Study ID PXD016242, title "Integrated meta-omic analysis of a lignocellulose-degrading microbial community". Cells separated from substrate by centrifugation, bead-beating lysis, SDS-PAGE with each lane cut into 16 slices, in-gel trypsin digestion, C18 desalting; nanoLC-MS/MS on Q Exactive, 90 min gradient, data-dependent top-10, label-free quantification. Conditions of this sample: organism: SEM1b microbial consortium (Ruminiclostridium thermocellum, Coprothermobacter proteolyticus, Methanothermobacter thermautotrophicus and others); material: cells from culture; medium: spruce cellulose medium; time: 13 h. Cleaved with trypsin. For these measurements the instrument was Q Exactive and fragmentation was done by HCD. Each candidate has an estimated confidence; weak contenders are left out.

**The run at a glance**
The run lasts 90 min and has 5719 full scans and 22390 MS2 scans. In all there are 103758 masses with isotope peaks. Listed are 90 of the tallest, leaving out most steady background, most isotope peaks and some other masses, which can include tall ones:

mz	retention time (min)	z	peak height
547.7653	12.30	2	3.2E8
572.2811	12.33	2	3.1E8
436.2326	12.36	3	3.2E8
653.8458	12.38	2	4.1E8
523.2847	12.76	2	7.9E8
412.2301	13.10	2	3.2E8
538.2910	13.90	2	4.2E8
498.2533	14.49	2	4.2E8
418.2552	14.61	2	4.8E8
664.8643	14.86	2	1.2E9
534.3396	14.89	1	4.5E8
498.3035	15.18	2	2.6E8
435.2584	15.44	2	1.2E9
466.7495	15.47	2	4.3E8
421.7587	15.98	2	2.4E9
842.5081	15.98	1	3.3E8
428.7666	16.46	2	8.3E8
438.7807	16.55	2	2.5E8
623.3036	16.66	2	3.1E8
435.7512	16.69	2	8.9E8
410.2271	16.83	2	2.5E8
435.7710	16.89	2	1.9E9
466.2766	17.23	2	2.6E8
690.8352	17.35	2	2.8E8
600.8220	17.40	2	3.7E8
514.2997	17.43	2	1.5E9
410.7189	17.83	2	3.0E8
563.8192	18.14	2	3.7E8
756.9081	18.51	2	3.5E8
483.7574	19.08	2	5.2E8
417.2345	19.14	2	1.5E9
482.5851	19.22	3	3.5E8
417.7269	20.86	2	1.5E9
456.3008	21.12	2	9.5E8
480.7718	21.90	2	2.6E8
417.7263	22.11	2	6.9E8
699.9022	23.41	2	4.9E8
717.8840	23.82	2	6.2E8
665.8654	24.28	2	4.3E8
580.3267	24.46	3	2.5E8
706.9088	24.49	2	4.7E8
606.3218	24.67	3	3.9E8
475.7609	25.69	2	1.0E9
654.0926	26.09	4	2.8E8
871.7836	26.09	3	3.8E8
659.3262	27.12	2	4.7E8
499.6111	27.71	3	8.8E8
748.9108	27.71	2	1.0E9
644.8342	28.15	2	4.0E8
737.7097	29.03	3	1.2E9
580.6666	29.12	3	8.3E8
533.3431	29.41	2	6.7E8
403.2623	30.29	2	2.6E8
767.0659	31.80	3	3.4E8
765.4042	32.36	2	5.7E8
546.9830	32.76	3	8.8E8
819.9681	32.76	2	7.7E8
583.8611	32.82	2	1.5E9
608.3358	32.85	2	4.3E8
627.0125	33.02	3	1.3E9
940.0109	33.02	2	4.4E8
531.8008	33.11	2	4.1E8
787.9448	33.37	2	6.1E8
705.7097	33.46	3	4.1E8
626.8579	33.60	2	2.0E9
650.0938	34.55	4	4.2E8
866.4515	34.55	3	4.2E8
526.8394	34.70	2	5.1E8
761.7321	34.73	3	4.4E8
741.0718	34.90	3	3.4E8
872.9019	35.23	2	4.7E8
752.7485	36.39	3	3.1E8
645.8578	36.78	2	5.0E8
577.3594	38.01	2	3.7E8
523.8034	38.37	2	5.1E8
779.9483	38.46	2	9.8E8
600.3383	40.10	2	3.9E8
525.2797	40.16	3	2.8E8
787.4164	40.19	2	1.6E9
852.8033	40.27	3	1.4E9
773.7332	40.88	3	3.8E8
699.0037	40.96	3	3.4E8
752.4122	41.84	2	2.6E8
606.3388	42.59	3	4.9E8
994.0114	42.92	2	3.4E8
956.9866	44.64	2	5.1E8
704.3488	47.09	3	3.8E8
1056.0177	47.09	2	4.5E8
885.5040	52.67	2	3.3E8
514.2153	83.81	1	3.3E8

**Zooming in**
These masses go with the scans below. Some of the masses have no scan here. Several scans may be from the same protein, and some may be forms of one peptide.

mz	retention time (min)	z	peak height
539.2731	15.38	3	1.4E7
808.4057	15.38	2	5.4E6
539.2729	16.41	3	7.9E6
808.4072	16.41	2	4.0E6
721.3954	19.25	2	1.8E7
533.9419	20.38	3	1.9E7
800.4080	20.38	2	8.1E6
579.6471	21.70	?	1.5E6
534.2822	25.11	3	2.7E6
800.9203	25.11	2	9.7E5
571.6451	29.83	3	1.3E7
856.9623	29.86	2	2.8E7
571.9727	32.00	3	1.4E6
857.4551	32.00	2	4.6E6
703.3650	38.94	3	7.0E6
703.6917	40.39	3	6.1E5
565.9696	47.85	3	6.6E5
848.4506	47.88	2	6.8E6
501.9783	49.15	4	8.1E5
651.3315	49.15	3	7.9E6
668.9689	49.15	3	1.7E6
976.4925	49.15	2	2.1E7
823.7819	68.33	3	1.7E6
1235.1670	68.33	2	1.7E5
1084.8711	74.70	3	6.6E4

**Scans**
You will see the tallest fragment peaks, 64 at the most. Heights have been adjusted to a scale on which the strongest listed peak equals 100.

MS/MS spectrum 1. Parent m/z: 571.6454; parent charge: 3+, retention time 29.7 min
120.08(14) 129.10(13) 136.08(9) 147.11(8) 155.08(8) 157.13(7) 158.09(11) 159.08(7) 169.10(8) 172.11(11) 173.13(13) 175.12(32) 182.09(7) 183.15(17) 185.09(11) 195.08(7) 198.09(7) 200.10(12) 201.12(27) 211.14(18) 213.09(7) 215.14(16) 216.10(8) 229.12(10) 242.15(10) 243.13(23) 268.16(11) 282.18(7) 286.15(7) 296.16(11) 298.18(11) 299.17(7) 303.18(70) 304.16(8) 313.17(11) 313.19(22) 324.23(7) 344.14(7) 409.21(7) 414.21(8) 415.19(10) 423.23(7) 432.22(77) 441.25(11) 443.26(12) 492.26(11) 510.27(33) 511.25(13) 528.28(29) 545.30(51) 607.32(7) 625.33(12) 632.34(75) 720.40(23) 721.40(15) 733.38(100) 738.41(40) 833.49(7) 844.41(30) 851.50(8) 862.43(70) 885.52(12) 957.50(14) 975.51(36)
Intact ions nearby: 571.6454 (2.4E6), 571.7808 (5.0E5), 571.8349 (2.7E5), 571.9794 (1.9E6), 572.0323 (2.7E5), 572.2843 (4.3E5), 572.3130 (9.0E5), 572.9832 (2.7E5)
Fragment assignments:
| m/z | ion |
|---|---|
| 175.12 | y1 |
| 303.18 | y3 |
| 432.22 | y4 |
| 545.30 | y5 |
| 632.34 | y6 |
| 733.38 | y7 |
| 862.43 | y8 |
| 975.51 | y9 |
| 200.10 | b2 |
| 313.19 | b3 |
| 441.25 | b4 |
| 528.28 | b5 |
| 625.33 | b6 |
| 738.41 | b7 |
| 851.50 | b8 |
| 158.09 | y1-NH3 |
| 286.15 | y3-NH3 |
| 414.21 | y4-H2O |
| 415.19 | y4-NH3 |
| 844.41 | y8-H2O |
| 957.50 | y9-H2O |
| 182.09 | b2-H2O |
| 296.16 | b3-NH3 |
| 423.23 | b4-H2O |
| 510.27 | b5-H2O |
| 511.25 | b5-NH3 |
| 607.32 | b6-H2O |
| 720.40 | b7-H2O |
| 833.49 | b8-H2O |
| 172.11 | a2 |
| 173.13 | int(SI-CO) |
| 183.15 | int(PL-CO) |
| 185.09 | int(SP) |
| 198.09 | int(QS-H2O) |
| 201.12 | int(SI) |
| 211.14 | int(PL) |
| 215.14 | int(LE-CO) |
| 216.10 | int(QS) |
| 242.15 | int(IQ) |
| 243.13 | int(LE) |
| 298.18 | int(SPL) |
| 324.23 | int(PLL) |
Ranked matches:
  QAIQSPLLETSIEGAR - 99%
Source protein: Cell division protein FtsZ (ftsZ, A3DCK4, Acetivibrio thermocellus)

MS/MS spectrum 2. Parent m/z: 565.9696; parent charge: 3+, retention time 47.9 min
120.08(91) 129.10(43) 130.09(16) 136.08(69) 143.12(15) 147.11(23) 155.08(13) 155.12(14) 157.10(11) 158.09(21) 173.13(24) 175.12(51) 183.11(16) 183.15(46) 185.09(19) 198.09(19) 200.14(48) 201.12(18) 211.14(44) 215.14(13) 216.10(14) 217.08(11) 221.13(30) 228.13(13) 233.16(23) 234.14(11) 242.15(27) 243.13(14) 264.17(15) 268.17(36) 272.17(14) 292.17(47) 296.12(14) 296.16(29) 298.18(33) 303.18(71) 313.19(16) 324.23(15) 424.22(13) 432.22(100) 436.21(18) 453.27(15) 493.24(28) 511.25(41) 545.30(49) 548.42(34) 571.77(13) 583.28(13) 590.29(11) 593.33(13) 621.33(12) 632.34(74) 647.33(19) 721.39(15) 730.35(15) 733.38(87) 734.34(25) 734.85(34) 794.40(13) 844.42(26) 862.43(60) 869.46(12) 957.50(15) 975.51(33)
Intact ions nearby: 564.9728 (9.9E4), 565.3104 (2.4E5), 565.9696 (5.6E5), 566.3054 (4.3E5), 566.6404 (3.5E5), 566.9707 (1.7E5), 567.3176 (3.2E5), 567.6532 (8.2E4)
Relative to scan 1, the neutral mass is about 17.03 Da lighter. The peaks in common include scan 1's y1, y3, y4, y5, y6, y7, y8 and y9. Moved by the same mass: scan 1's b3 to 296.16, b4 to 424.22, b5 to 511.25, b7 to 721.39.
Fragment assignments:
| m/z | ion |
|---|---|
| 175.12 | y1 |
| 303.18 | y3 |
| 432.22 | y4 |
| 545.30 | y5 |
| 632.34 | y6 |
| 733.38 | y7 |
| 862.43 | y8 |
| 975.51 | y9 |
| 593.33 | y11++ |
| 296.16 | b3 |
| 424.22 | b4 |
| 511.25 | b5 |
| 721.39 | b7 |
| 158.09 | y1-NH3 |
| 844.42 | y8-H2O |
| 957.50 | y9-H2O |
| 493.24 | b5-H2O |
| 590.29 | b6-H2O |
| 155.08 | a2 |
| 268.17 | a3 |
| 157.10 | int(SP-CO) |
| 173.13 | int(SI-CO) |
| 183.11 | int(SI-H2O) |
| 183.15 | int(PL-CO) |
| 185.09 | int(SP) |
| 198.09 | int(QS-H2O) |
| 201.12 | int(SI) |
| 211.14 | int(PL) |
| 215.14 | int(LE-CO) |
| 216.10 | int(QS) |
| 242.15 | int(IQ) |
| 243.13 | int(LE) |
| 298.18 | int(SPL) |
| 313.19 | int(AIQ) |
| 324.23 | int(PLL) |
| 453.27 | int(PLLE) |
Ranked matches:
  [Gln->pyro-Glu]-QAIQSPLLETSIEGAR - 99%
Source protein: Cell division protein FtsZ (ftsZ, A3DCK4, Acetivibrio thermocellus)

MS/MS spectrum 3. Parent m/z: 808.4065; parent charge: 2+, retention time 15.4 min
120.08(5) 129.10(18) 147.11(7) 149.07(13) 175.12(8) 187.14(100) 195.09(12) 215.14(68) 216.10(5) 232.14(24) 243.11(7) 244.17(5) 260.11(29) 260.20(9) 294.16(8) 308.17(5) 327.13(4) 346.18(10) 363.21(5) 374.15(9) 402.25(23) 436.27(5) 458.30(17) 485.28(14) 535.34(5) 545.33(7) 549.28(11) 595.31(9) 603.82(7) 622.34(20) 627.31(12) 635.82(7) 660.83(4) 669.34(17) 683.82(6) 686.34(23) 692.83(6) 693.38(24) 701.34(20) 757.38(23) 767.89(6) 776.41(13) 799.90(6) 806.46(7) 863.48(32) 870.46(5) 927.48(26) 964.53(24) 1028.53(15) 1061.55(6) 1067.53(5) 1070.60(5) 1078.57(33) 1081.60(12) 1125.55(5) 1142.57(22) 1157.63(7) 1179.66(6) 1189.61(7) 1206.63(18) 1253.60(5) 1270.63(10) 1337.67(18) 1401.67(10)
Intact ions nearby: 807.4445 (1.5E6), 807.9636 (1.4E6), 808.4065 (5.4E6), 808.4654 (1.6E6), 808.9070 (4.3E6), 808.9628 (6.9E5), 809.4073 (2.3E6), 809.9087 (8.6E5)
Fragment assignments:
| m/z | ion |
|---|---|
| 175.12 | y1 |
| 232.14 | y2 |
| 402.25 | y4 |
| 549.28 | y5 |
| 686.34 | y6 |
| 757.38 | y7 |
| 870.46 | y8 |
| 927.48 | y9 |
| 1028.53 | y10 |
| 1142.57 | y11 |
| 1270.63 | y12 |
| 635.82 | y12++ |
| 1401.67 | y13 |
| 701.34 | y13++ |
| 215.14 | b2 |
| 346.18 | b3 |
| 1067.53 | b10 |
| 485.28 | y5-CH4SO |
| 622.34 | y6-CH4SO |
| 693.38 | y7-CH4SO |
| 806.46 | y8-CH4SO |
| 863.48 | y9-CH4SO |
| 964.53 | y10-CH4SO |
| 1078.57 | y11-CH4SO |
| 1125.55 | y11-NH3 |
| 1206.63 | y12-CH4SO |
| 1253.60 | y12-NH3 |
| 603.82 | y12-CH4SO++ |
| 627.31 | y12-NH3++ |
| 1337.67 | y13-CH4SO |
| 669.34 | y13-CH4SO++ |
| 187.14 | a2 |
| 776.41 | precursor-CH4SO++ |
| 216.10 | int(NT) |
| 243.11 | int(QN) |
| 260.11 | int(MQ) |
| 374.15 | int(MQN) |
Ranked matches:
  TIMQNTGLAHM[Oxidation]GIGR - 99%
Source protein: Cell division protein FtsZ (ftsZ, A3DCK4, Acetivibrio thermocellus)

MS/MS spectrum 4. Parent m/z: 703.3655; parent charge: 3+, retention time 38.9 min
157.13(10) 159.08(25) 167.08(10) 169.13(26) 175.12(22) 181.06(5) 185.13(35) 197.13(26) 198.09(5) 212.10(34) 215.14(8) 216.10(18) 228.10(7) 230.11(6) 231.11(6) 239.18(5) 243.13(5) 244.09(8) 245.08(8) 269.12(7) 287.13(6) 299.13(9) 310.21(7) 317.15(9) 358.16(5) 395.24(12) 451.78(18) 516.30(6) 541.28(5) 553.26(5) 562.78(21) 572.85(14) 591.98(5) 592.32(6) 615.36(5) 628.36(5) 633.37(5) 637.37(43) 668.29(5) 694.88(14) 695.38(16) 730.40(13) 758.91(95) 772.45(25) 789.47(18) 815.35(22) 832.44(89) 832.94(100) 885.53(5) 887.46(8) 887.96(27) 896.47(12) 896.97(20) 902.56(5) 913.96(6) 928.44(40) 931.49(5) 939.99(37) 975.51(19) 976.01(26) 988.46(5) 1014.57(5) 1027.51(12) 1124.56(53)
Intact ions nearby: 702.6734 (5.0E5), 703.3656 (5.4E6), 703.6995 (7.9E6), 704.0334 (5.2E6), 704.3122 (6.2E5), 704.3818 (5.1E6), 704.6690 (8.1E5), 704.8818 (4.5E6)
Fragment assignments:
| m/z | ion |
|---|---|
| 175.12 | y1 |
| 789.47 | y6 |
| 395.24 | y6++ |
| 902.56 | y7 |
| 451.78 | y7++ |
| 516.30 | y8++ |
| 572.85 | y9++ |
| 637.37 | y10++ |
| 694.88 | y11++ |
| 730.40 | y12++ |
| 758.91 | y13++ |
| 832.44 | y14++ |
| 896.47 | y15++ |
| 939.99 | y16++ |
| 975.51 | y17++ |
| 159.08 | b2 |
| 230.11 | b3 |
| 317.15 | b4 |
| 772.45 | y6-NH3 |
| 885.53 | y7-NH3 |
| 1014.57 | y8-NH3 |
| 628.36 | y10-H2O++ |
| 887.46 | y15-H2O++ |
| 887.96 | y15-NH3++ |
| 212.10 | b3-H2O |
| 299.13 | b4-H2O |
| 198.09 | int(SQ-H2O) |
| 215.14 | int(EL-CO) |
| 216.10 | int(SQ) |
| 243.13 | int(EL) |
| 244.09 | int(GAD) |
| 245.08 | int(DE) |
| 269.12 | int(ASQ-H2O) |
| 287.13 | int(ASQ) |
| 358.16 | int(DEL) |
| 615.36 | int(PTFLR) |
| 695.38 | y11++ isotope |
| 832.94 | y14++ isotope |
| 896.97 | y15++ isotope |
| 976.01 | y17++ isotope |
Ranked matches:
  ASASQFGADELEIPTFLRR - 99%
Source protein: Cell division protein FtsZ (ftsZ, A3DCK4, Acetivibrio thermocellus)

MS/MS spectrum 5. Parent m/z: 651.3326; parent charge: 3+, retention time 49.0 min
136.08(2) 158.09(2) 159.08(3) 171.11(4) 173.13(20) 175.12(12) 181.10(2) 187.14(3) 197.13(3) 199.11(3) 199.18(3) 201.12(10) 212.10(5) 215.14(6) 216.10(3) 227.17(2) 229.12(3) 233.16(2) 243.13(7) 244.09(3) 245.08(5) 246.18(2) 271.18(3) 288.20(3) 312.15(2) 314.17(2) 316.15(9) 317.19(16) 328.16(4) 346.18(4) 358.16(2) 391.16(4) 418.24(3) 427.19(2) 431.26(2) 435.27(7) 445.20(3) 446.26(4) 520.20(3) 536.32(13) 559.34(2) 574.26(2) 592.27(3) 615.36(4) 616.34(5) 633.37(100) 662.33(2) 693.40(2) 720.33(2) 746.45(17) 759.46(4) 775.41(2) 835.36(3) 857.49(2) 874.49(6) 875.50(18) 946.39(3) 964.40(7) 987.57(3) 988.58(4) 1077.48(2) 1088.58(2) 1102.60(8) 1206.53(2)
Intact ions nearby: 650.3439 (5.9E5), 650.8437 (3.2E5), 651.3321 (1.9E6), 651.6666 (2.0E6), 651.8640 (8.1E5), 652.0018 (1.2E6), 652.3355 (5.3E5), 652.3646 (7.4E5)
Compared with scan 4, the neutral mass is about 156.10 Da lighter. Recurring here: scan 4's b2 and y1. Moved by the same mass, divided by the ion's charge: scan 4's y6 to 633.37 (y5 here), y6++ to 317.19 (y5++ here), y7 to 746.45 (y6 here).
Fragment assignments:
| m/z | ion |
|---|---|
| 175.12 | y1 |
| 288.20 | y2 |
| 435.27 | y3 |
| 536.32 | y4 |
| 633.37 | y5 |
| 317.19 | y5++ |
| 746.45 | y6 |
| 875.50 | y7 |
| 988.58 | y8 |
| 159.08 | b2 |
| 445.20 | b5 |
| 592.27 | b6 |
| 720.33 | b8 |
| 835.36 | b9 |
| 964.40 | b10 |
| 1077.48 | b11 |
| 1206.53 | b12 |
| 158.09 | y1-NH3 |
| 271.18 | y2-NH3 |
| 418.24 | y3-NH3 |
| 615.36 | y5-H2O |
| 616.34 | y5-NH3 |
| 857.49 | y7-H2O |
| 212.10 | b3-H2O |
| 427.19 | b5-H2O |
| 574.26 | b6-H2O |
| 946.39 | b10-H2O |
| 171.11 | int(PT-CO) |
| 181.10 | int(PT-H2O) |
| 199.11 | int(PT) |
| 215.14 | int(EL-CO) |
| 216.10 | int(SQ) |
| 243.13 | int(EL) |
| 244.09 | int(GAD) |
| 245.08 | int(DE) |
| 328.16 | int(PTF-H2O) |
| 346.18 | int(PTF) |
| 358.16 | int(DEL) |
| 391.16 | int(FGAD) |
Ranked matches:
  ASASQFGADELEIPTFLR - 99%
Source protein: Cell division protein FtsZ (ftsZ, A3DCK4, Acetivibrio thermocellus)
Probable second peptide in the scan: SLDLDSIIAEVK (2+), giving b2 201.12, y2 246.18, b3 316.15, y4 446.26, y5 559.34, y7 759.46, y8 874.49, y9 987.57, y10 1102.60

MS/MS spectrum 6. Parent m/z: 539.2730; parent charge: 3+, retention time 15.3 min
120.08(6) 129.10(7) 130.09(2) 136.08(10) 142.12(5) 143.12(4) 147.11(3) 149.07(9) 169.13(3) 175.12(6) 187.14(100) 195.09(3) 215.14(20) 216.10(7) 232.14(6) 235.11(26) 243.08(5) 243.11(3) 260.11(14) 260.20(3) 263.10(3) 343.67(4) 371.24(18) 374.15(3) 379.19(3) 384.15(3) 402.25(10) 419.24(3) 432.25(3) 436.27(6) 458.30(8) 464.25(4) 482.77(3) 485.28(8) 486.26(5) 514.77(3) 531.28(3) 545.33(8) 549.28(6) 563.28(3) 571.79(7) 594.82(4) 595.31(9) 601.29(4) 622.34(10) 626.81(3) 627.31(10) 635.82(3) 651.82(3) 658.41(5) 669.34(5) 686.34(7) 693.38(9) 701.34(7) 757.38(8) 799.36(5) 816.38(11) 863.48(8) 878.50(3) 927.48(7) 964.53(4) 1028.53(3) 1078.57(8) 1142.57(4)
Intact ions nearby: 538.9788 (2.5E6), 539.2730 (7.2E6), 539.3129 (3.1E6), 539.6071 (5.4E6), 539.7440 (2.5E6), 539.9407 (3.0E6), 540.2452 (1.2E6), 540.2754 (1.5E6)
The same neutral mass as scan 3, in a different charge state and at about the same time. Shared peaks include scan 3's y5, y6, y7, y9, y10, y11, y12++ and y13++.
Fragment assignments:
| m/z | ion |
|---|---|
| 175.12 | y1 |
| 232.14 | y2 |
| 402.25 | y4 |
| 549.28 | y5 |
| 686.34 | y6 |
| 343.67 | y6++ |
| 757.38 | y7 |
| 379.19 | y7++ |
| 927.48 | y9 |
| 464.25 | y9++ |
| 1028.53 | y10 |
| 514.77 | y10++ |
| 1142.57 | y11 |
| 571.79 | y11++ |
| 635.82 | y12++ |
| 701.34 | y13++ |
| 215.14 | b2 |
| 485.28 | y5-CH4SO |
| 622.34 | y6-CH4SO |
| 693.38 | y7-CH4SO |
| 863.48 | y9-CH4SO |
| 432.25 | y9-CH4SO++ |
| 964.53 | y10-CH4SO |
| 482.77 | y10-CH4SO++ |
| 1078.57 | y11-CH4SO |
| 563.28 | y11-NH3++ |
| 626.81 | y12-H2O++ |
| 627.31 | y12-NH3++ |
| 669.34 | y13-CH4SO++ |
| 187.14 | a2 |
| 216.10 | int(NT) |
| 243.11 | int(QN) |
| 260.11 | int(MQ) |
| 374.15 | int(MQN) |
Ranked matches:
  TIMQNTGLAHM[Oxidation]GIGR - 99%
Source protein: Cell division protein FtsZ (ftsZ, A3DCK4, Acetivibrio thermocellus)

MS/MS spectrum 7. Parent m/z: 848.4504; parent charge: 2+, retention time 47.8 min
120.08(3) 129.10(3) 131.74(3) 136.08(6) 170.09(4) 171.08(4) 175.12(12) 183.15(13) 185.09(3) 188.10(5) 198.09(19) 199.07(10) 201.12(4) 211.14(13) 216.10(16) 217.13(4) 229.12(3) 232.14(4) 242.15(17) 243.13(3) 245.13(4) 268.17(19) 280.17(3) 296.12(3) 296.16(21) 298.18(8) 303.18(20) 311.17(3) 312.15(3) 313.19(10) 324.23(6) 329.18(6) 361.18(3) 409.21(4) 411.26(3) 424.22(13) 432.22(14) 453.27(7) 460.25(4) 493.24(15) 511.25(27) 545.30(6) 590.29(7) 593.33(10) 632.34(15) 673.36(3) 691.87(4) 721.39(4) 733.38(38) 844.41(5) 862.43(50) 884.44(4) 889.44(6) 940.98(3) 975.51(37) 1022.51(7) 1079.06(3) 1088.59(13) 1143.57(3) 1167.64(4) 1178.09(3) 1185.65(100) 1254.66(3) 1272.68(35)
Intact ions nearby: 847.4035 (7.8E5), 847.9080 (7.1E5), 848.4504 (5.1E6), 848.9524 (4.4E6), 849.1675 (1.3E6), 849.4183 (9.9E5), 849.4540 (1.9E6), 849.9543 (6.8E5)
The same neutral mass as scan 2, in a different charge state and at about the same time. Shared peaks include scan 2's y3, y4, y5, y6, y7, y8, y9 and y11++.
Fragment assignments:
| m/z | ion |
|---|---|
| 175.12 | y1 |
| 303.18 | y3 |
| 432.22 | y4 |
| 545.30 | y5 |
| 632.34 | y6 |
| 733.38 | y7 |
| 862.43 | y8 |
| 975.51 | y9 |
| 1088.59 | y10 |
| 1185.65 | y11 |
| 593.33 | y11++ |
| 1272.68 | y12 |
| 296.16 | b3 |
| 424.22 | b4 |
| 511.25 | b5 |
| 721.39 | b7 |
| 844.41 | y8-H2O |
| 1167.64 | y11-H2O |
| 1254.66 | y12-H2O |
| 691.87 | y13-H2O++ |
| 493.24 | b5-H2O |
| 590.29 | b6-H2O |
| 268.17 | a3 |
| 183.15 | int(PL-CO) |
| 185.09 | int(SP) |
| 188.10 | int(QS-CO) |
| 198.09 | int(QS-H2O) |
| 201.12 | int(SI) |
| 211.14 | int(PL) |
| 216.10 | int(QS) |
| 242.15 | int(IQ) |
| 243.13 | int(LE) |
| 280.17 | int(SPL-H2O) |
| 298.18 | int(SPL) |
| 311.17 | int(IQS-H2O) |
| 313.19 | int(AIQ) |
| 324.23 | int(PLL) |
| 329.18 | int(IQS) |
| 411.26 | int(SPLL) |
| 453.27 | int(PLLE) |
Ranked matches:
  [Gln->pyro-Glu]-QAIQSPLLETSIEGAR - 99%
Source protein: Cell division protein FtsZ (ftsZ, A3DCK4, Acetivibrio thermocellus)
Probable second peptide in the scan: EVVMGIRPENIRDEEIYLESMSENVVEGR (4+), giving b2 229.12, y2 232.14, y3 361.18, y4 460.25, y6 673.36, y8 889.44

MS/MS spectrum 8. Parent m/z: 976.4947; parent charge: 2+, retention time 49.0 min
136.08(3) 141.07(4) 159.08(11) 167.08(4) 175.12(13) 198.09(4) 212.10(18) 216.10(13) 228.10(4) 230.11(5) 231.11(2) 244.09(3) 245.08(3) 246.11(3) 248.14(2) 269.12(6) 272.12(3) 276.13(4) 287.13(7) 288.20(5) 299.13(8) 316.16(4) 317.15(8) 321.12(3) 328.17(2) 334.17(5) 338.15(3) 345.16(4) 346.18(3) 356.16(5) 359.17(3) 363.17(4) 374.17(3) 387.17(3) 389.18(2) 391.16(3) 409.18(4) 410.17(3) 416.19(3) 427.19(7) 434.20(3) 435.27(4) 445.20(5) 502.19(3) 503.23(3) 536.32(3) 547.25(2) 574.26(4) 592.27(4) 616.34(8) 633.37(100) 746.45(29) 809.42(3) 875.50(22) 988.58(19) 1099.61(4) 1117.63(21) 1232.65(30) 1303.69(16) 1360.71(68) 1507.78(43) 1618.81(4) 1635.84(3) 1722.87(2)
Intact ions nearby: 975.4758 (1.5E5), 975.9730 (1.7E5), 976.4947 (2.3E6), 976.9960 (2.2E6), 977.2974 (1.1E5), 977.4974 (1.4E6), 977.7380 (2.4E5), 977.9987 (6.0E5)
Same neutral mass as scan 5, in a different charge state and at about the same time. Recurring here: that scan's y1, y2, y3, y4, y5, y6, y7 and y8.
Fragment assignments:
| m/z | ion |
|---|---|
| 175.12 | y1 |
| 288.20 | y2 |
| 435.27 | y3 |
| 536.32 | y4 |
| 633.37 | y5 |
| 746.45 | y6 |
| 875.50 | y7 |
| 988.58 | y8 |
| 1117.63 | y9 |
| 1232.65 | y10 |
| 1303.69 | y11 |
| 1360.71 | y12 |
| 1507.78 | y13 |
| 1635.84 | y14 |
| 1722.87 | y15 |
| 159.08 | b2 |
| 230.11 | b3 |
| 317.15 | b4 |
| 445.20 | b5 |
| 592.27 | b6 |
| 616.34 | y5-NH3 |
| 1099.61 | y9-H2O |
| 1618.81 | y14-NH3 |
| 809.42 | y14-H2O++ |
| 141.07 | b2-H2O |
| 212.10 | b3-H2O |
| 299.13 | b4-H2O |
| 427.19 | b5-H2O |
| 574.26 | b6-H2O |
| 198.09 | int(SQ-H2O) |
| 216.10 | int(SQ) |
| 228.10 | int(SAS-H2O) |
| 244.09 | int(GAD) |
| 245.08 | int(DE) |
| 246.11 | int(SAS) |
| 248.14 | int(QF-CO) |
| 269.12 | int(ASQ-H2O) |
| 276.13 | int(QF) |
| 287.13 | int(ASQ) |
| 328.17 | int(PTF-H2O) |
| 345.16 | int(SQF-H2O) |
| 346.18 | int(PTF) |
| 363.17 | int(SQF) |
| 374.17 | int(SASQ) |
| 391.16 | int(FGAD) |
| 434.20 | int(ASQF) |
Ranked matches:
  ASASQFGADELEIPTFLR - 99%
Source protein: Cell division protein FtsZ (ftsZ, A3DCK4, Acetivibrio thermocellus)

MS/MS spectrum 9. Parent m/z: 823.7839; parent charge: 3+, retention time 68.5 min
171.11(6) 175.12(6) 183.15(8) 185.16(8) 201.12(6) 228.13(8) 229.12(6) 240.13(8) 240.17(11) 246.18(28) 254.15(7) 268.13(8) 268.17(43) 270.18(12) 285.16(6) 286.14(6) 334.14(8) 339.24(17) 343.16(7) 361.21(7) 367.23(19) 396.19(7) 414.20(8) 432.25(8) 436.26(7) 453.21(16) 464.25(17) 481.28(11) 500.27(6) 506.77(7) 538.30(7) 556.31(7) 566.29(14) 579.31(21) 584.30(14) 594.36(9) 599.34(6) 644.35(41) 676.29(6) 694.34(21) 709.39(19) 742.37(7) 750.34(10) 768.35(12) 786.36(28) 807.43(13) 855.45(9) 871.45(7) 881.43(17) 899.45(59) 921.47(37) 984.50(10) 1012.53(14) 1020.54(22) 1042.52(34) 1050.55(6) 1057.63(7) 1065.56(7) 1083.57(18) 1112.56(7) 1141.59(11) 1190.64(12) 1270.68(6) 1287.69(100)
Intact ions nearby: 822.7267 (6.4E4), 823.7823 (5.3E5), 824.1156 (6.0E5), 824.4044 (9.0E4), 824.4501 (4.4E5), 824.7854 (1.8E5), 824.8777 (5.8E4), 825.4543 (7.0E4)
Fragment assignments:
| m/z | ion |
|---|---|
| 246.18 | y2 |
| 361.21 | y3 |
| 432.25 | y4 |
| 579.31 | y5 |
| 694.34 | y6 |
| 807.43 | y7 |
| 921.47 | y8 |
| 1020.54 | y9 |
| 1190.64 | y11 |
| 1287.69 | y12 |
| 644.35 | y12++ |
| 286.14 | b3 |
| 414.20 | b4 |
| 584.30 | b6 |
| 786.36 | b8 |
| 899.45 | b9 |
| 1012.53 | b10 |
| 1083.57 | b11 |
| 1270.68 | y12-NH3 |
| 268.13 | b3-H2O |
| 396.19 | b4-H2O |
| 453.21 | b5-H2O |
| 566.29 | b6-H2O |
| 768.35 | b8-H2O |
| 881.43 | b9-H2O |
| 1065.56 | b11-H2O |
| 556.31 | a6 |
| 871.45 | a9 |
| 171.11 | int(GI) |
| 201.12 | int(IS) |
| 228.13 | int(VQ) |
| 229.12 | int(DL) |
| 254.15 | int(VPG) |
| 268.17 | int(AVP) |
| 270.18 | int(GLV) |
| 285.16 | int(GVQ) |
| 334.14 | int(DFA) |
| 343.16 | int(NLD) |
| 367.23 | int(VPGL) |
| 481.28 | int(PGLVN) |
| 594.36 | int(PGLVNL) |
Ranked matches:
  Q[Deamidated]GVQGISDLIAVPGLVNLDFADVK - 90%
  QGVQ[Deamidated]GISDLIAVPGLVNLDFADVK - 5%
Source protein: Cell division protein FtsZ (ftsZ, A3DCK4, Acetivibrio thermocellus)

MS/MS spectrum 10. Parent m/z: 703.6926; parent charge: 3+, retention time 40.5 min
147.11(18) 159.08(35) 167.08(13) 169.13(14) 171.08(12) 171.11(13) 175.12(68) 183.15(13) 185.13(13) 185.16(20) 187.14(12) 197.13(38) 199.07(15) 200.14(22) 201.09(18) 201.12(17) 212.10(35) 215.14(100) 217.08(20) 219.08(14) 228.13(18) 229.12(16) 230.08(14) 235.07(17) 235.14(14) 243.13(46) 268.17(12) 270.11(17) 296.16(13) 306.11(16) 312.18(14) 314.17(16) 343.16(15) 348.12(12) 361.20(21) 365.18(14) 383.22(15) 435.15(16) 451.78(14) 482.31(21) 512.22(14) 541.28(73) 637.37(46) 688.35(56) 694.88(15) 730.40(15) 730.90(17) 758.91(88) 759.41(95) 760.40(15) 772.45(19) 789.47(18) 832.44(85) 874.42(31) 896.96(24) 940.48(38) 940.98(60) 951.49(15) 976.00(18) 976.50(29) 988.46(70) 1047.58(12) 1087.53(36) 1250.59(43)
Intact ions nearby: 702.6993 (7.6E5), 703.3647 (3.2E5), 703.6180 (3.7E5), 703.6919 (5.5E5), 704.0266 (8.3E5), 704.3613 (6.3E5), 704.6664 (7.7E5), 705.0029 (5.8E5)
Relative to scan 4, the neutral mass is about 0.98 Da heavier. Shared peaks include that scan's y1, y6, y7++, y10++, y11++, y12++, y13++ and y14++. Shifted by that mass, divided by the ion's charge: scan 4's y15++ to 896.96, y16++ to 940.48, y17++ to 976.00.
Fragment assignments:
| m/z | ion |
|---|---|
| 175.12 | y1 |
| 789.47 | y6 |
| 451.78 | y7++ |
| 637.37 | y10++ |
| 694.88 | y11++ |
| 730.40 | y12++ |
| 758.91 | y13++ |
| 832.44 | y14++ |
| 896.96 | y15++ |
| 940.48 | y16++ |
| 976.00 | y17++ |
| 159.08 | b2 |
| 772.45 | y6-NH3 |
| 212.10 | b3-H2O |
| 730.90 | y12++ isotope |
| 759.41 | y13++ isotope |
| 940.98 | y16++ isotope |
| 976.50 | y17++ isotope |
Ranked matches:
  ASASQ[Deamidated]FGADELEIPTFLRR - 99%
Source protein: Cell division protein FtsZ (ftsZ, A3DCK4, Acetivibrio thermocellus)

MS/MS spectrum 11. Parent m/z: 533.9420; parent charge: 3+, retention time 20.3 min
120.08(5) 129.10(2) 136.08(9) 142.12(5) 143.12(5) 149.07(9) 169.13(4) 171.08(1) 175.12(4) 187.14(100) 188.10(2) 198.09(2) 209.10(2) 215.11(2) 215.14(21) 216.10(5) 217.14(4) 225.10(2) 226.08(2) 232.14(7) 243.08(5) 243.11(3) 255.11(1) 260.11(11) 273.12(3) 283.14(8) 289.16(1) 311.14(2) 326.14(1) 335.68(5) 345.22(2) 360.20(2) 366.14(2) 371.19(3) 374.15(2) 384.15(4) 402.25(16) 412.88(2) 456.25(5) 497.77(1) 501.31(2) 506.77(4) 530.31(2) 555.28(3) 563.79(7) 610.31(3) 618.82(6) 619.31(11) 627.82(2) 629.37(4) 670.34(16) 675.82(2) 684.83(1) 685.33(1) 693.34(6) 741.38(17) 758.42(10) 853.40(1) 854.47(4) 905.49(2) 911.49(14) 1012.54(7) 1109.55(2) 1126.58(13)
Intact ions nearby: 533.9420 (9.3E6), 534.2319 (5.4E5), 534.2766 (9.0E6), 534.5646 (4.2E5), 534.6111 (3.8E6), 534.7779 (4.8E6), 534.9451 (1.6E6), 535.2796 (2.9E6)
Against scan 6, the neutral mass is about 15.99 Da lighter. Recurring here: that scan's b2, y1, y2 and y4. Shifted by that mass, divided by the ion's charge: scan 6's y6 to 670.34, y6++ to 335.68, y7 to 741.38, y7++ to 371.19, y9 to 911.49.
Fragment assignments:
| m/z | ion |
|---|---|
| 175.12 | y1 |
| 232.14 | y2 |
| 345.22 | y3 |
| 402.25 | y4 |
| 670.34 | y6 |
| 335.68 | y6++ |
| 741.38 | y7 |
| 371.19 | y7++ |
| 854.47 | y8 |
| 911.49 | y9 |
| 456.25 | y9++ |
| 1012.54 | y10 |
| 506.77 | y10++ |
| 1126.58 | y11 |
| 563.79 | y11++ |
| 627.82 | y12++ |
| 693.34 | y13++ |
| 215.14 | b2 |
| 215.11 | y2-NH3 |
| 497.77 | y10-H2O++ |
| 1109.55 | y11-NH3 |
| 555.28 | y11-NH3++ |
| 618.82 | y12-H2O++ |
| 619.31 | y12-NH3++ |
| 187.14 | a2 |
| 188.10 | int(NT-CO) |
| 198.09 | int(NT-H2O) |
| 209.10 | int(AH) |
| 216.10 | int(NT) |
| 243.11 | int(QN) |
| 255.11 | int(NTG-H2O) |
| 260.11 | int(MQ) |
| 273.12 | int(NTG) |
| 374.15 | int(MQN) |
Ranked matches:
  TIMQNTGLAHMGIGR - 99%
Source protein: Cell division protein FtsZ (ftsZ, A3DCK4, Acetivibrio thermocellus)

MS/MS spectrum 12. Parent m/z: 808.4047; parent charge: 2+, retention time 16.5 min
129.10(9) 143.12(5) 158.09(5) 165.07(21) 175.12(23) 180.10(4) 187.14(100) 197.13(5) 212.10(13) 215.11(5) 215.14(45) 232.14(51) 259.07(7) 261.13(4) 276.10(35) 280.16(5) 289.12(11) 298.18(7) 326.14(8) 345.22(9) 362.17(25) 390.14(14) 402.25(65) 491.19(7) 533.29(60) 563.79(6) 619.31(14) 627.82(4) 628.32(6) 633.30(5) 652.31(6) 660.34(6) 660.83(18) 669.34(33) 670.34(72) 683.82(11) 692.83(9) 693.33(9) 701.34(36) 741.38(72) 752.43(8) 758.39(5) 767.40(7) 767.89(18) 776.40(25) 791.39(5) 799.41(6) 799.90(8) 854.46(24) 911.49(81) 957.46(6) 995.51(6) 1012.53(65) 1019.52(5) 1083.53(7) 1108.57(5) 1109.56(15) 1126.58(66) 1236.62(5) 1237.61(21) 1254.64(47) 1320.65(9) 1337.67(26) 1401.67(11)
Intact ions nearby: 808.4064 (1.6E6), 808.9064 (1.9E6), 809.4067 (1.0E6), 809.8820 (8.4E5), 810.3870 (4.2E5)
Same neutral mass as scan 6, in a different charge state. A modification may sit on another residue here, which would move the fragments between the two sites. Recurring here: scan 6's b2, y1, y2, y4 and y13++.
Fragment assignments:
| m/z | ion |
|---|---|
| 175.12 | y1 |
| 232.14 | y2 |
| 345.22 | y3 |
| 402.25 | y4 |
| 533.29 | y5 |
| 670.34 | y6 |
| 741.38 | y7 |
| 854.46 | y8 |
| 911.49 | y9 |
| 1012.53 | y10 |
| 1126.58 | y11 |
| 563.79 | y11++ |
| 1254.64 | y12 |
| 627.82 | y12++ |
| 1401.67 | y13 |
| 701.34 | y13++ |
| 215.14 | b2 |
| 362.17 | b3 |
| 1083.53 | b10 |
| 158.09 | y1-NH3 |
| 215.11 | y2-NH3 |
| 995.51 | y10-NH3 |
| 1108.57 | y11-H2O |
| 1109.56 | y11-NH3 |
| 1236.62 | y12-H2O |
| 1237.61 | y12-NH3 |
| 619.31 | y12-NH3++ |
| 1337.67 | y13-CH4SO |
| 669.34 | y13-CH4SO++ |
| 197.13 | b2-H2O |
| 298.18 | b3-CH4SO |
| 1019.52 | b10-CH4SO |
| 187.14 | a2 |
| 776.40 | precursor-CH4SO++ |
| 799.41 | precursor-H2O++ |
| 799.90 | precursor-NH3++ |
| 261.13 | int(IM[Oxidation]) |
| 276.10 | int(M[Oxidation]Q) |
| 390.14 | int(M[Oxidation]QN) |
| 491.19 | int(M[Oxidation]QNT) |
| 628.32 | y12++ isotope |
Ranked matches:
  TIM[Oxidation]QNTGLAHMGIGR - 99%
Source protein: Cell division protein FtsZ (ftsZ, A3DCK4, Acetivibrio thermocellus)

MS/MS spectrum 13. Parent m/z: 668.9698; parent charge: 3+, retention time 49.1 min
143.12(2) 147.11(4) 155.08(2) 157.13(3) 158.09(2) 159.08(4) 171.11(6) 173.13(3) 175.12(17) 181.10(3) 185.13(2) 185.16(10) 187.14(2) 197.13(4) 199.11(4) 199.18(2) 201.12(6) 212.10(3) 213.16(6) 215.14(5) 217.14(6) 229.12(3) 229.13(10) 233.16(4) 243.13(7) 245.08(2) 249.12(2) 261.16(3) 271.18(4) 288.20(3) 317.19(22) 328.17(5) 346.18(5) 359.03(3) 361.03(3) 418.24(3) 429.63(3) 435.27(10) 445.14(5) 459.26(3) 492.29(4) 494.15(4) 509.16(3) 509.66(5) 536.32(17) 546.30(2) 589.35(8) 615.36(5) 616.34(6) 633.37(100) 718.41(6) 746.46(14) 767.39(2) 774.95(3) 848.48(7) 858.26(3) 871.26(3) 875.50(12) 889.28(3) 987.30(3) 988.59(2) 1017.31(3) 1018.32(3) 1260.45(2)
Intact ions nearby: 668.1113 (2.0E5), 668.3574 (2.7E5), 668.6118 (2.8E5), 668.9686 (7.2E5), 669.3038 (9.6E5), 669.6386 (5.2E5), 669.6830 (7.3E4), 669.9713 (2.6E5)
Compared with scan 5, this peptide measures about 52.91 Da heavier. Shared peaks include scan 5's y2, y3, y4, y5, y5++, y6, y7 and y8. Moved by the same mass: scan 5's b10 to 1017.31.
Fragment assignments:
| m/z | ion |
|---|---|
| 175.12 | y1 |
| 288.20 | y2 |
| 435.27 | y3 |
| 536.32 | y4 |
| 633.37 | y5 |
| 317.19 | y5++ |
| 746.46 | y6 |
| 875.50 | y7 |
| 988.59 | y8 |
| 159.08 | b2 |
| 1017.31 | b10 |
| 158.09 | y1-NH3 |
| 271.18 | y2-NH3 |
| 418.24 | y3-NH3 |
| 615.36 | y5-H2O |
| 616.34 | y5-NH3 |
| 212.10 | b3-H2O |
| 171.11 | int(PT-CO) |
| 181.10 | int(PT-H2O) |
| 199.11 | int(PT) |
| 215.14 | int(EL-CO) |
| 233.16 | int(FL-CO) |
| 243.13 | int(EL) |
| 249.12 | int(TF) |
| 261.16 | int(FL) |
| 328.17 | int(PTF-H2O) |
| 346.18 | int(PTF) |
| 459.26 | int(IPTF) |
| 1018.32 | b10 isotope |
Ranked matches:
  ASASQFGADELEIPTFLR, carrying an iron(III) ion in place of three protons (+52.911 Da) at an undetermined site - 90%
Source protein: Cell division protein FtsZ (ftsZ, A3DCK4, Acetivibrio thermocellus)

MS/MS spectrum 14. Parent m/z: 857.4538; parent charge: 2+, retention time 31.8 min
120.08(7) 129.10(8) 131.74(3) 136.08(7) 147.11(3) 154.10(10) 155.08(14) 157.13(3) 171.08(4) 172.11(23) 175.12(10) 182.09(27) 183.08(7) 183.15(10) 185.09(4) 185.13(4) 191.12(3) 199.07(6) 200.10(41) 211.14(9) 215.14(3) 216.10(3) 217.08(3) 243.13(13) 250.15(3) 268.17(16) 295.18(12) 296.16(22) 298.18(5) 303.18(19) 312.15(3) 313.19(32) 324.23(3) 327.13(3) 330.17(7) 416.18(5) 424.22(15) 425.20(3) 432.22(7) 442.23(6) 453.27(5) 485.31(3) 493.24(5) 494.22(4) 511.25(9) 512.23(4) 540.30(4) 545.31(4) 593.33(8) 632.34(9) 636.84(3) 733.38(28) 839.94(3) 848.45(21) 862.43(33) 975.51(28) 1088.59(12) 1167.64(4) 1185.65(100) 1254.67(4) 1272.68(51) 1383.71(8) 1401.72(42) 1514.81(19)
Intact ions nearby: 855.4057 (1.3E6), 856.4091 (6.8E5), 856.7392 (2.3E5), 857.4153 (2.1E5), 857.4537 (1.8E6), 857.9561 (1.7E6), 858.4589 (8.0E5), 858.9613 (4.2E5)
Against scan 1, the neutral mass is about 0.98 Da heavier. The peaks in common include that scan's y1, y3, y4, y5, y6, y7, y8 and y9. Moved by the same mass: that scan's b4 to 442.23.
Fragment assignments:
| m/z | ion |
|---|---|
| 175.12 | y1 |
| 303.18 | y3 |
| 432.22 | y4 |
| 545.31 | y5 |
| 632.34 | y6 |
| 733.38 | y7 |
| 862.43 | y8 |
| 975.51 | y9 |
| 1088.59 | y10 |
| 1185.65 | y11 |
| 593.33 | y11++ |
| 1272.68 | y12 |
| 636.84 | y12++ |
| 1401.72 | y13 |
| 1514.81 | y14 |
| 200.10 | b2 |
| 313.19 | b3 |
| 442.23 | b4 |
| 1167.64 | y11-H2O |
| 1254.67 | y12-H2O |
| 1383.71 | y13-H2O |
| 182.09 | b2-H2O |
| 183.08 | b2-NH3 |
| 295.18 | b3-H2O |
| 296.16 | b3-NH3 |
| 424.22 | b4-H2O |
| 425.20 | b4-NH3 |
| 511.25 | b5-H2O |
| 512.23 | b5-NH3 |
| 172.11 | a2 |
| 848.45 | precursor-H2O++ |
| 157.13 | int(AI-CO) |
| 183.15 | int(PL-CO) |
| 185.09 | int(SP) |
| 185.13 | int(AI) |
| 199.07 | int(Q[Deamidated]S-H2O) |
| 211.14 | int(PL) |
| 215.14 | int(IQ[Deamidated]-CO) |
| 217.08 | int(Q[Deamidated]S) |
| 243.13 | int(IQ[Deamidated]) |
| 298.18 | int(SPL) |
| 312.15 | int(IQ[Deamidated]S-H2O) |
| 324.23 | int(PLL) |
| 330.17 | int(IQ[Deamidated]S) |
| 453.27 | int(PLLE) |
Ranked matches:
  QAIQ[Deamidated]SPLLETSIEGAR - 99%
Source protein: Cell division protein FtsZ (ftsZ, A3DCK4, Acetivibrio thermocellus)

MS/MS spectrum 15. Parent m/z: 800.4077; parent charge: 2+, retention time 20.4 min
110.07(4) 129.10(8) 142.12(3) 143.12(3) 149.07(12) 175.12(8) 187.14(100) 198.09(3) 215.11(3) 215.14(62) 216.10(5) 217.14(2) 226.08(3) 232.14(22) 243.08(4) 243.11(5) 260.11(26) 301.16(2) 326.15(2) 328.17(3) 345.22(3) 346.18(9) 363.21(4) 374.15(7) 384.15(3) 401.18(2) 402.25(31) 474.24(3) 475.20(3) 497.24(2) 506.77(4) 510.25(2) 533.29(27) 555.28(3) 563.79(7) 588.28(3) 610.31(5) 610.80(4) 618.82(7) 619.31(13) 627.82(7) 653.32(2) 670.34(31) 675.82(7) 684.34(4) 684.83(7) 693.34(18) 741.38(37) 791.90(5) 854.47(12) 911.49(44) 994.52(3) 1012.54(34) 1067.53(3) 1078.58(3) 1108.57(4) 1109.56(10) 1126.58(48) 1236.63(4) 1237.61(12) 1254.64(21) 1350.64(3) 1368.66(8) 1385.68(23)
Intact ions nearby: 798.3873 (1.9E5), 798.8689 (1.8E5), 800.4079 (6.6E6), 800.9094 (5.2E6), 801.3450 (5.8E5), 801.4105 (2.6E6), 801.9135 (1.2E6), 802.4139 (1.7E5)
The same neutral mass as scan 11, at another charge and at about the same time. Recurring here: scan 11's y8, y9, y10, y10++, y11, y11++, y12++ and y13++.
Fragment assignments:
| m/z | ion |
|---|---|
| 175.12 | y1 |
| 232.14 | y2 |
| 345.22 | y3 |
| 402.25 | y4 |
| 533.29 | y5 |
| 670.34 | y6 |
| 741.38 | y7 |
| 854.47 | y8 |
| 911.49 | y9 |
| 1012.54 | y10 |
| 506.77 | y10++ |
| 1126.58 | y11 |
| 563.79 | y11++ |
| 1254.64 | y12 |
| 627.82 | y12++ |
| 1385.68 | y13 |
| 693.34 | y13++ |
| 215.14 | b2 |
| 346.18 | b3 |
| 474.24 | b4 |
| 588.28 | b5 |
| 1067.53 | b10 |
| 215.11 | y2-NH3 |
| 653.32 | y6-NH3 |
| 994.52 | y10-H2O |
| 1108.57 | y11-H2O |
| 1109.56 | y11-NH3 |
| 555.28 | y11-NH3++ |
| 1236.63 | y12-H2O |
| 1237.61 | y12-NH3 |
| 618.82 | y12-H2O++ |
| 619.31 | y12-NH3++ |
| 684.34 | y13-H2O++ |
| 328.17 | b3-H2O |
| 187.14 | a2 |
| 791.90 | precursor-NH3++ |
| 198.09 | int(NT-H2O) |
| 216.10 | int(NT) |
| 243.11 | int(QN) |
| 260.11 | int(MQ) |
| 374.15 | int(MQN) |
| 475.20 | int(MQNT) |
| 110.07 | immonium H |
Ranked matches:
  TIMQNTGLAHMGIGR - 99%
Source protein: Cell division protein FtsZ (ftsZ, A3DCK4, Acetivibrio thermocellus)

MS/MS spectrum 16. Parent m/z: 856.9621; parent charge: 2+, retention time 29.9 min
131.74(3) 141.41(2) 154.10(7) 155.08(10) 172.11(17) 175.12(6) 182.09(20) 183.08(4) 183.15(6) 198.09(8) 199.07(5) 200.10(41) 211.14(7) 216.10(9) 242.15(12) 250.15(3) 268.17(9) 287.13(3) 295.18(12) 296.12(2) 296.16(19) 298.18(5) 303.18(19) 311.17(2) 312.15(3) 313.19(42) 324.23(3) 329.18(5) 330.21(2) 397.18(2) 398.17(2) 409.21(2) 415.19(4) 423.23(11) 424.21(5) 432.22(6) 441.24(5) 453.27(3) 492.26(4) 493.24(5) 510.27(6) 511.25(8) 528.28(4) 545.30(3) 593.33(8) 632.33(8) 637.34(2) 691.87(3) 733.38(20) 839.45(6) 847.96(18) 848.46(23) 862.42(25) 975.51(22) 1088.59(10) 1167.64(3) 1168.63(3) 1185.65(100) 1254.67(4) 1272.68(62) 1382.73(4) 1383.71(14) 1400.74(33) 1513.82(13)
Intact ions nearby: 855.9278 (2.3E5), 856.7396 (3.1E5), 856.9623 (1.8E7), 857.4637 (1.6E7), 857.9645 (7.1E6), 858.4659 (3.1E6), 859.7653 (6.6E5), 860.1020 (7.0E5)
The same neutral mass as scan 1, at another charge and at about the same time. The peaks in common include that scan's y1, y3, y4, y5, y6, y7, y8 and y9.
Fragment assignments:
| m/z | ion |
|---|---|
| 175.12 | y1 |
| 303.18 | y3 |
| 432.22 | y4 |
| 545.30 | y5 |
| 632.33 | y6 |
| 733.38 | y7 |
| 862.42 | y8 |
| 975.51 | y9 |
| 1088.59 | y10 |
| 1185.65 | y11 |
| 593.33 | y11++ |
| 1272.68 | y12 |
| 1400.74 | y13 |
| 1513.82 | y14 |
| 200.10 | b2 |
| 313.19 | b3 |
| 441.24 | b4 |
| 528.28 | b5 |
| 1168.63 | b11 |
| 415.19 | y4-NH3 |
| 1167.64 | y11-H2O |
| 1254.67 | y12-H2O |
| 1382.73 | y13-H2O |
| 1383.71 | y13-NH3 |
| 691.87 | y13-H2O++ |
| 182.09 | b2-H2O |
| 183.08 | b2-NH3 |
| 295.18 | b3-H2O |
| 296.16 | b3-NH3 |
| 423.23 | b4-H2O |
| 424.21 | b4-NH3 |
| 510.27 | b5-H2O |
| 511.25 | b5-NH3 |
| 172.11 | a2 |
| 847.96 | precursor-H2O++ |
| 183.15 | int(PL-CO) |
| 198.09 | int(QS-H2O) |
| 211.14 | int(PL) |
| 216.10 | int(QS) |
| 242.15 | int(IQ) |
| 298.18 | int(SPL) |
| 311.17 | int(IQS-H2O) |
| 324.23 | int(PLL) |
| 329.18 | int(IQS) |
| 453.27 | int(PLLE) |
| 848.46 | precursor-H2O++ isotope |
Ranked matches:
  QAIQSPLLETSIEGAR - 99%
Source protein: Cell division protein FtsZ (ftsZ, A3DCK4, Acetivibrio thermocellus)

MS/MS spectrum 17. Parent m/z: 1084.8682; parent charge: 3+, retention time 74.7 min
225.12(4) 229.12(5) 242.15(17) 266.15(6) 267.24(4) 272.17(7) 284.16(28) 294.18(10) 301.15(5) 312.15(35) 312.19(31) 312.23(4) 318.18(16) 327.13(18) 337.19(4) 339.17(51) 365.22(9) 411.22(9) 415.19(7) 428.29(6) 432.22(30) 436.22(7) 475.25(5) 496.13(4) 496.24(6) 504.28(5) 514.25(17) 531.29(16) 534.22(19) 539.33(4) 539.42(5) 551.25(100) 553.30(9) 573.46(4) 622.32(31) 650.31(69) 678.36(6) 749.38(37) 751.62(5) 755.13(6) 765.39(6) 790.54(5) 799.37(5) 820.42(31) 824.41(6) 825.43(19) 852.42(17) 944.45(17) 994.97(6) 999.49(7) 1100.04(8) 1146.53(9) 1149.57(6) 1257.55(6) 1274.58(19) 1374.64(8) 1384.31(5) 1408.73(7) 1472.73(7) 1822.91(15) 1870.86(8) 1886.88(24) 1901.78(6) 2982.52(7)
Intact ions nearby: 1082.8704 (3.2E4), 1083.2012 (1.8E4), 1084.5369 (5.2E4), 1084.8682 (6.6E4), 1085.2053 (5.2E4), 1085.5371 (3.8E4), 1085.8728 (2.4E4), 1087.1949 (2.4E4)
Fragment assignments: -
Ranked matches: no reliable match

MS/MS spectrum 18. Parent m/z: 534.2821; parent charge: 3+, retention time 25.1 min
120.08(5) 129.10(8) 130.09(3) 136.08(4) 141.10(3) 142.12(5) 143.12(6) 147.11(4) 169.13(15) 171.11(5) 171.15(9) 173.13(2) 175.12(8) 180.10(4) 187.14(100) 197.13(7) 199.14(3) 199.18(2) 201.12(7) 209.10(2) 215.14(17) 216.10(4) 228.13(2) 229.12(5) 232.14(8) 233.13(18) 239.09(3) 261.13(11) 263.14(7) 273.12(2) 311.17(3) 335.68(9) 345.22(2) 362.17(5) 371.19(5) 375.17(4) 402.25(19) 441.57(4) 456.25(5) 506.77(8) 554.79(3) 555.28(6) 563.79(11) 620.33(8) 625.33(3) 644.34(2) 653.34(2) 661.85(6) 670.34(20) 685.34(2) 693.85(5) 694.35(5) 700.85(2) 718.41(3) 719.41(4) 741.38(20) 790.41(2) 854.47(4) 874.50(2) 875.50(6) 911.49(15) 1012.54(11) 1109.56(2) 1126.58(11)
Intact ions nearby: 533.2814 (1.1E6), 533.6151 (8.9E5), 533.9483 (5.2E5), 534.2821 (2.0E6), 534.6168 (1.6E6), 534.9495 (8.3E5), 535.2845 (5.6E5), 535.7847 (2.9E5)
Fragment assignments:
| m/z | ion |
|---|---|
| 175.12 | y1 |
| 232.14 | y2 |
| 345.22 | y3 |
| 402.25 | y4 |
| 670.34 | y6 |
| 335.68 | y6++ |
| 741.38 | y7 |
| 371.19 | y7++ |
| 854.47 | y8 |
| 911.49 | y9 |
| 456.25 | y9++ |
| 1012.54 | y10 |
| 506.77 | y10++ |
| 1126.58 | y11 |
| 563.79 | y11++ |
| 215.14 | b2 |
| 1109.56 | y11-NH3 |
| 554.79 | y11-H2O++ |
| 555.28 | y11-NH3++ |
| 197.13 | b2-H2O |
| 187.14 | a2 |
| 143.12 | int(GL-CO) |
| 171.11 | int(GL) |
| 209.10 | int(AH) |
| 216.10 | int(NT) |
| 228.13 | int(GIG) |
| 273.12 | int(NTG) |
Ranked matches:
  TIMQNTGLAHMGIGR via the M+1 peak - 90%
Source protein: Cell division protein FtsZ (ftsZ, A3DCK4, Acetivibrio thermocellus)

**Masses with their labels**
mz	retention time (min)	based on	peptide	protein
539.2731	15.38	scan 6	TIMQNTGLAHM[Oxidation]GIGR	ftsZ
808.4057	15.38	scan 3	TIMQNTGLAHM[Oxidation]GIGR	ftsZ
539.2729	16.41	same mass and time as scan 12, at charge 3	TIM[Oxidation]QNTGLAHMGIGR	ftsZ
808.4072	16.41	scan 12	TIM[Oxidation]QNTGLAHMGIGR	ftsZ
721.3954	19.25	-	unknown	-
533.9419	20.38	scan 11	TIMQNTGLAHMGIGR	ftsZ
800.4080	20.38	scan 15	TIMQNTGLAHMGIGR	ftsZ
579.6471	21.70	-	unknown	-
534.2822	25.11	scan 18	TIMQNTGLAHMGIGR via the M+1 peak	ftsZ
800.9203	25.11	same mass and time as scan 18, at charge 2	TIMQNTGLAHMGIGR via the M+1 peak	ftsZ
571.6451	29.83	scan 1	QAIQSPLLETSIEGAR	ftsZ
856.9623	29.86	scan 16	QAIQSPLLETSIEGAR	ftsZ
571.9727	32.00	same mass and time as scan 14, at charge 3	QAIQ[Deamidated]SPLLETSIEGAR	ftsZ
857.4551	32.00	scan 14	QAIQ[Deamidated]SPLLETSIEGAR	ftsZ
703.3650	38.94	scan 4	ASASQFGADELEIPTFLRR	ftsZ
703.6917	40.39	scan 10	ASASQ[Deamidated]FGADELEIPTFLRR	ftsZ
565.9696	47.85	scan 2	[Gln->pyro-Glu]-QAIQSPLLETSIEGAR	ftsZ
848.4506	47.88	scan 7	[Gln->pyro-Glu]-QAIQSPLLETSIEGAR	ftsZ
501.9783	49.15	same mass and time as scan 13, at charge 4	ASASQFGADELEIPTFLR, carrying an iron(III) ion in place of three protons (+52.911 Da) at an undetermined site	ftsZ
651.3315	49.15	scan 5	ASASQFGADELEIPTFLR	ftsZ
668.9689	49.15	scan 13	ASASQFGADELEIPTFLR + an iron(III) ion in place of three protons (+52.911 Da) (site open)	ftsZ
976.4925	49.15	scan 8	ASASQFGADELEIPTFLR	ftsZ
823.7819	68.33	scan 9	Q[Deamidated]GVQGISDLIAVPGLVNLDFADVK (site uncertain)	ftsZ
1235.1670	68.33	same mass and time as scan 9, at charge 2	Q[Deamidated]GVQGISDLIAVPGLVNLDFADVK (site uncertain)	ftsZ
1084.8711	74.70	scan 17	unknown	-

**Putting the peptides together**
- Scans 1, 2, 3, 4, 5, 6, 7, 8, 9, 10, 11, 12, 13, 14, 15, 16 and 18: 5 peptides of Cell division protein FtsZ (ftsZ, A3DCK4, Acetivibrio thermocellus). These scans cover residues 204-242, 255-270 and 354-372 of its 376 residues.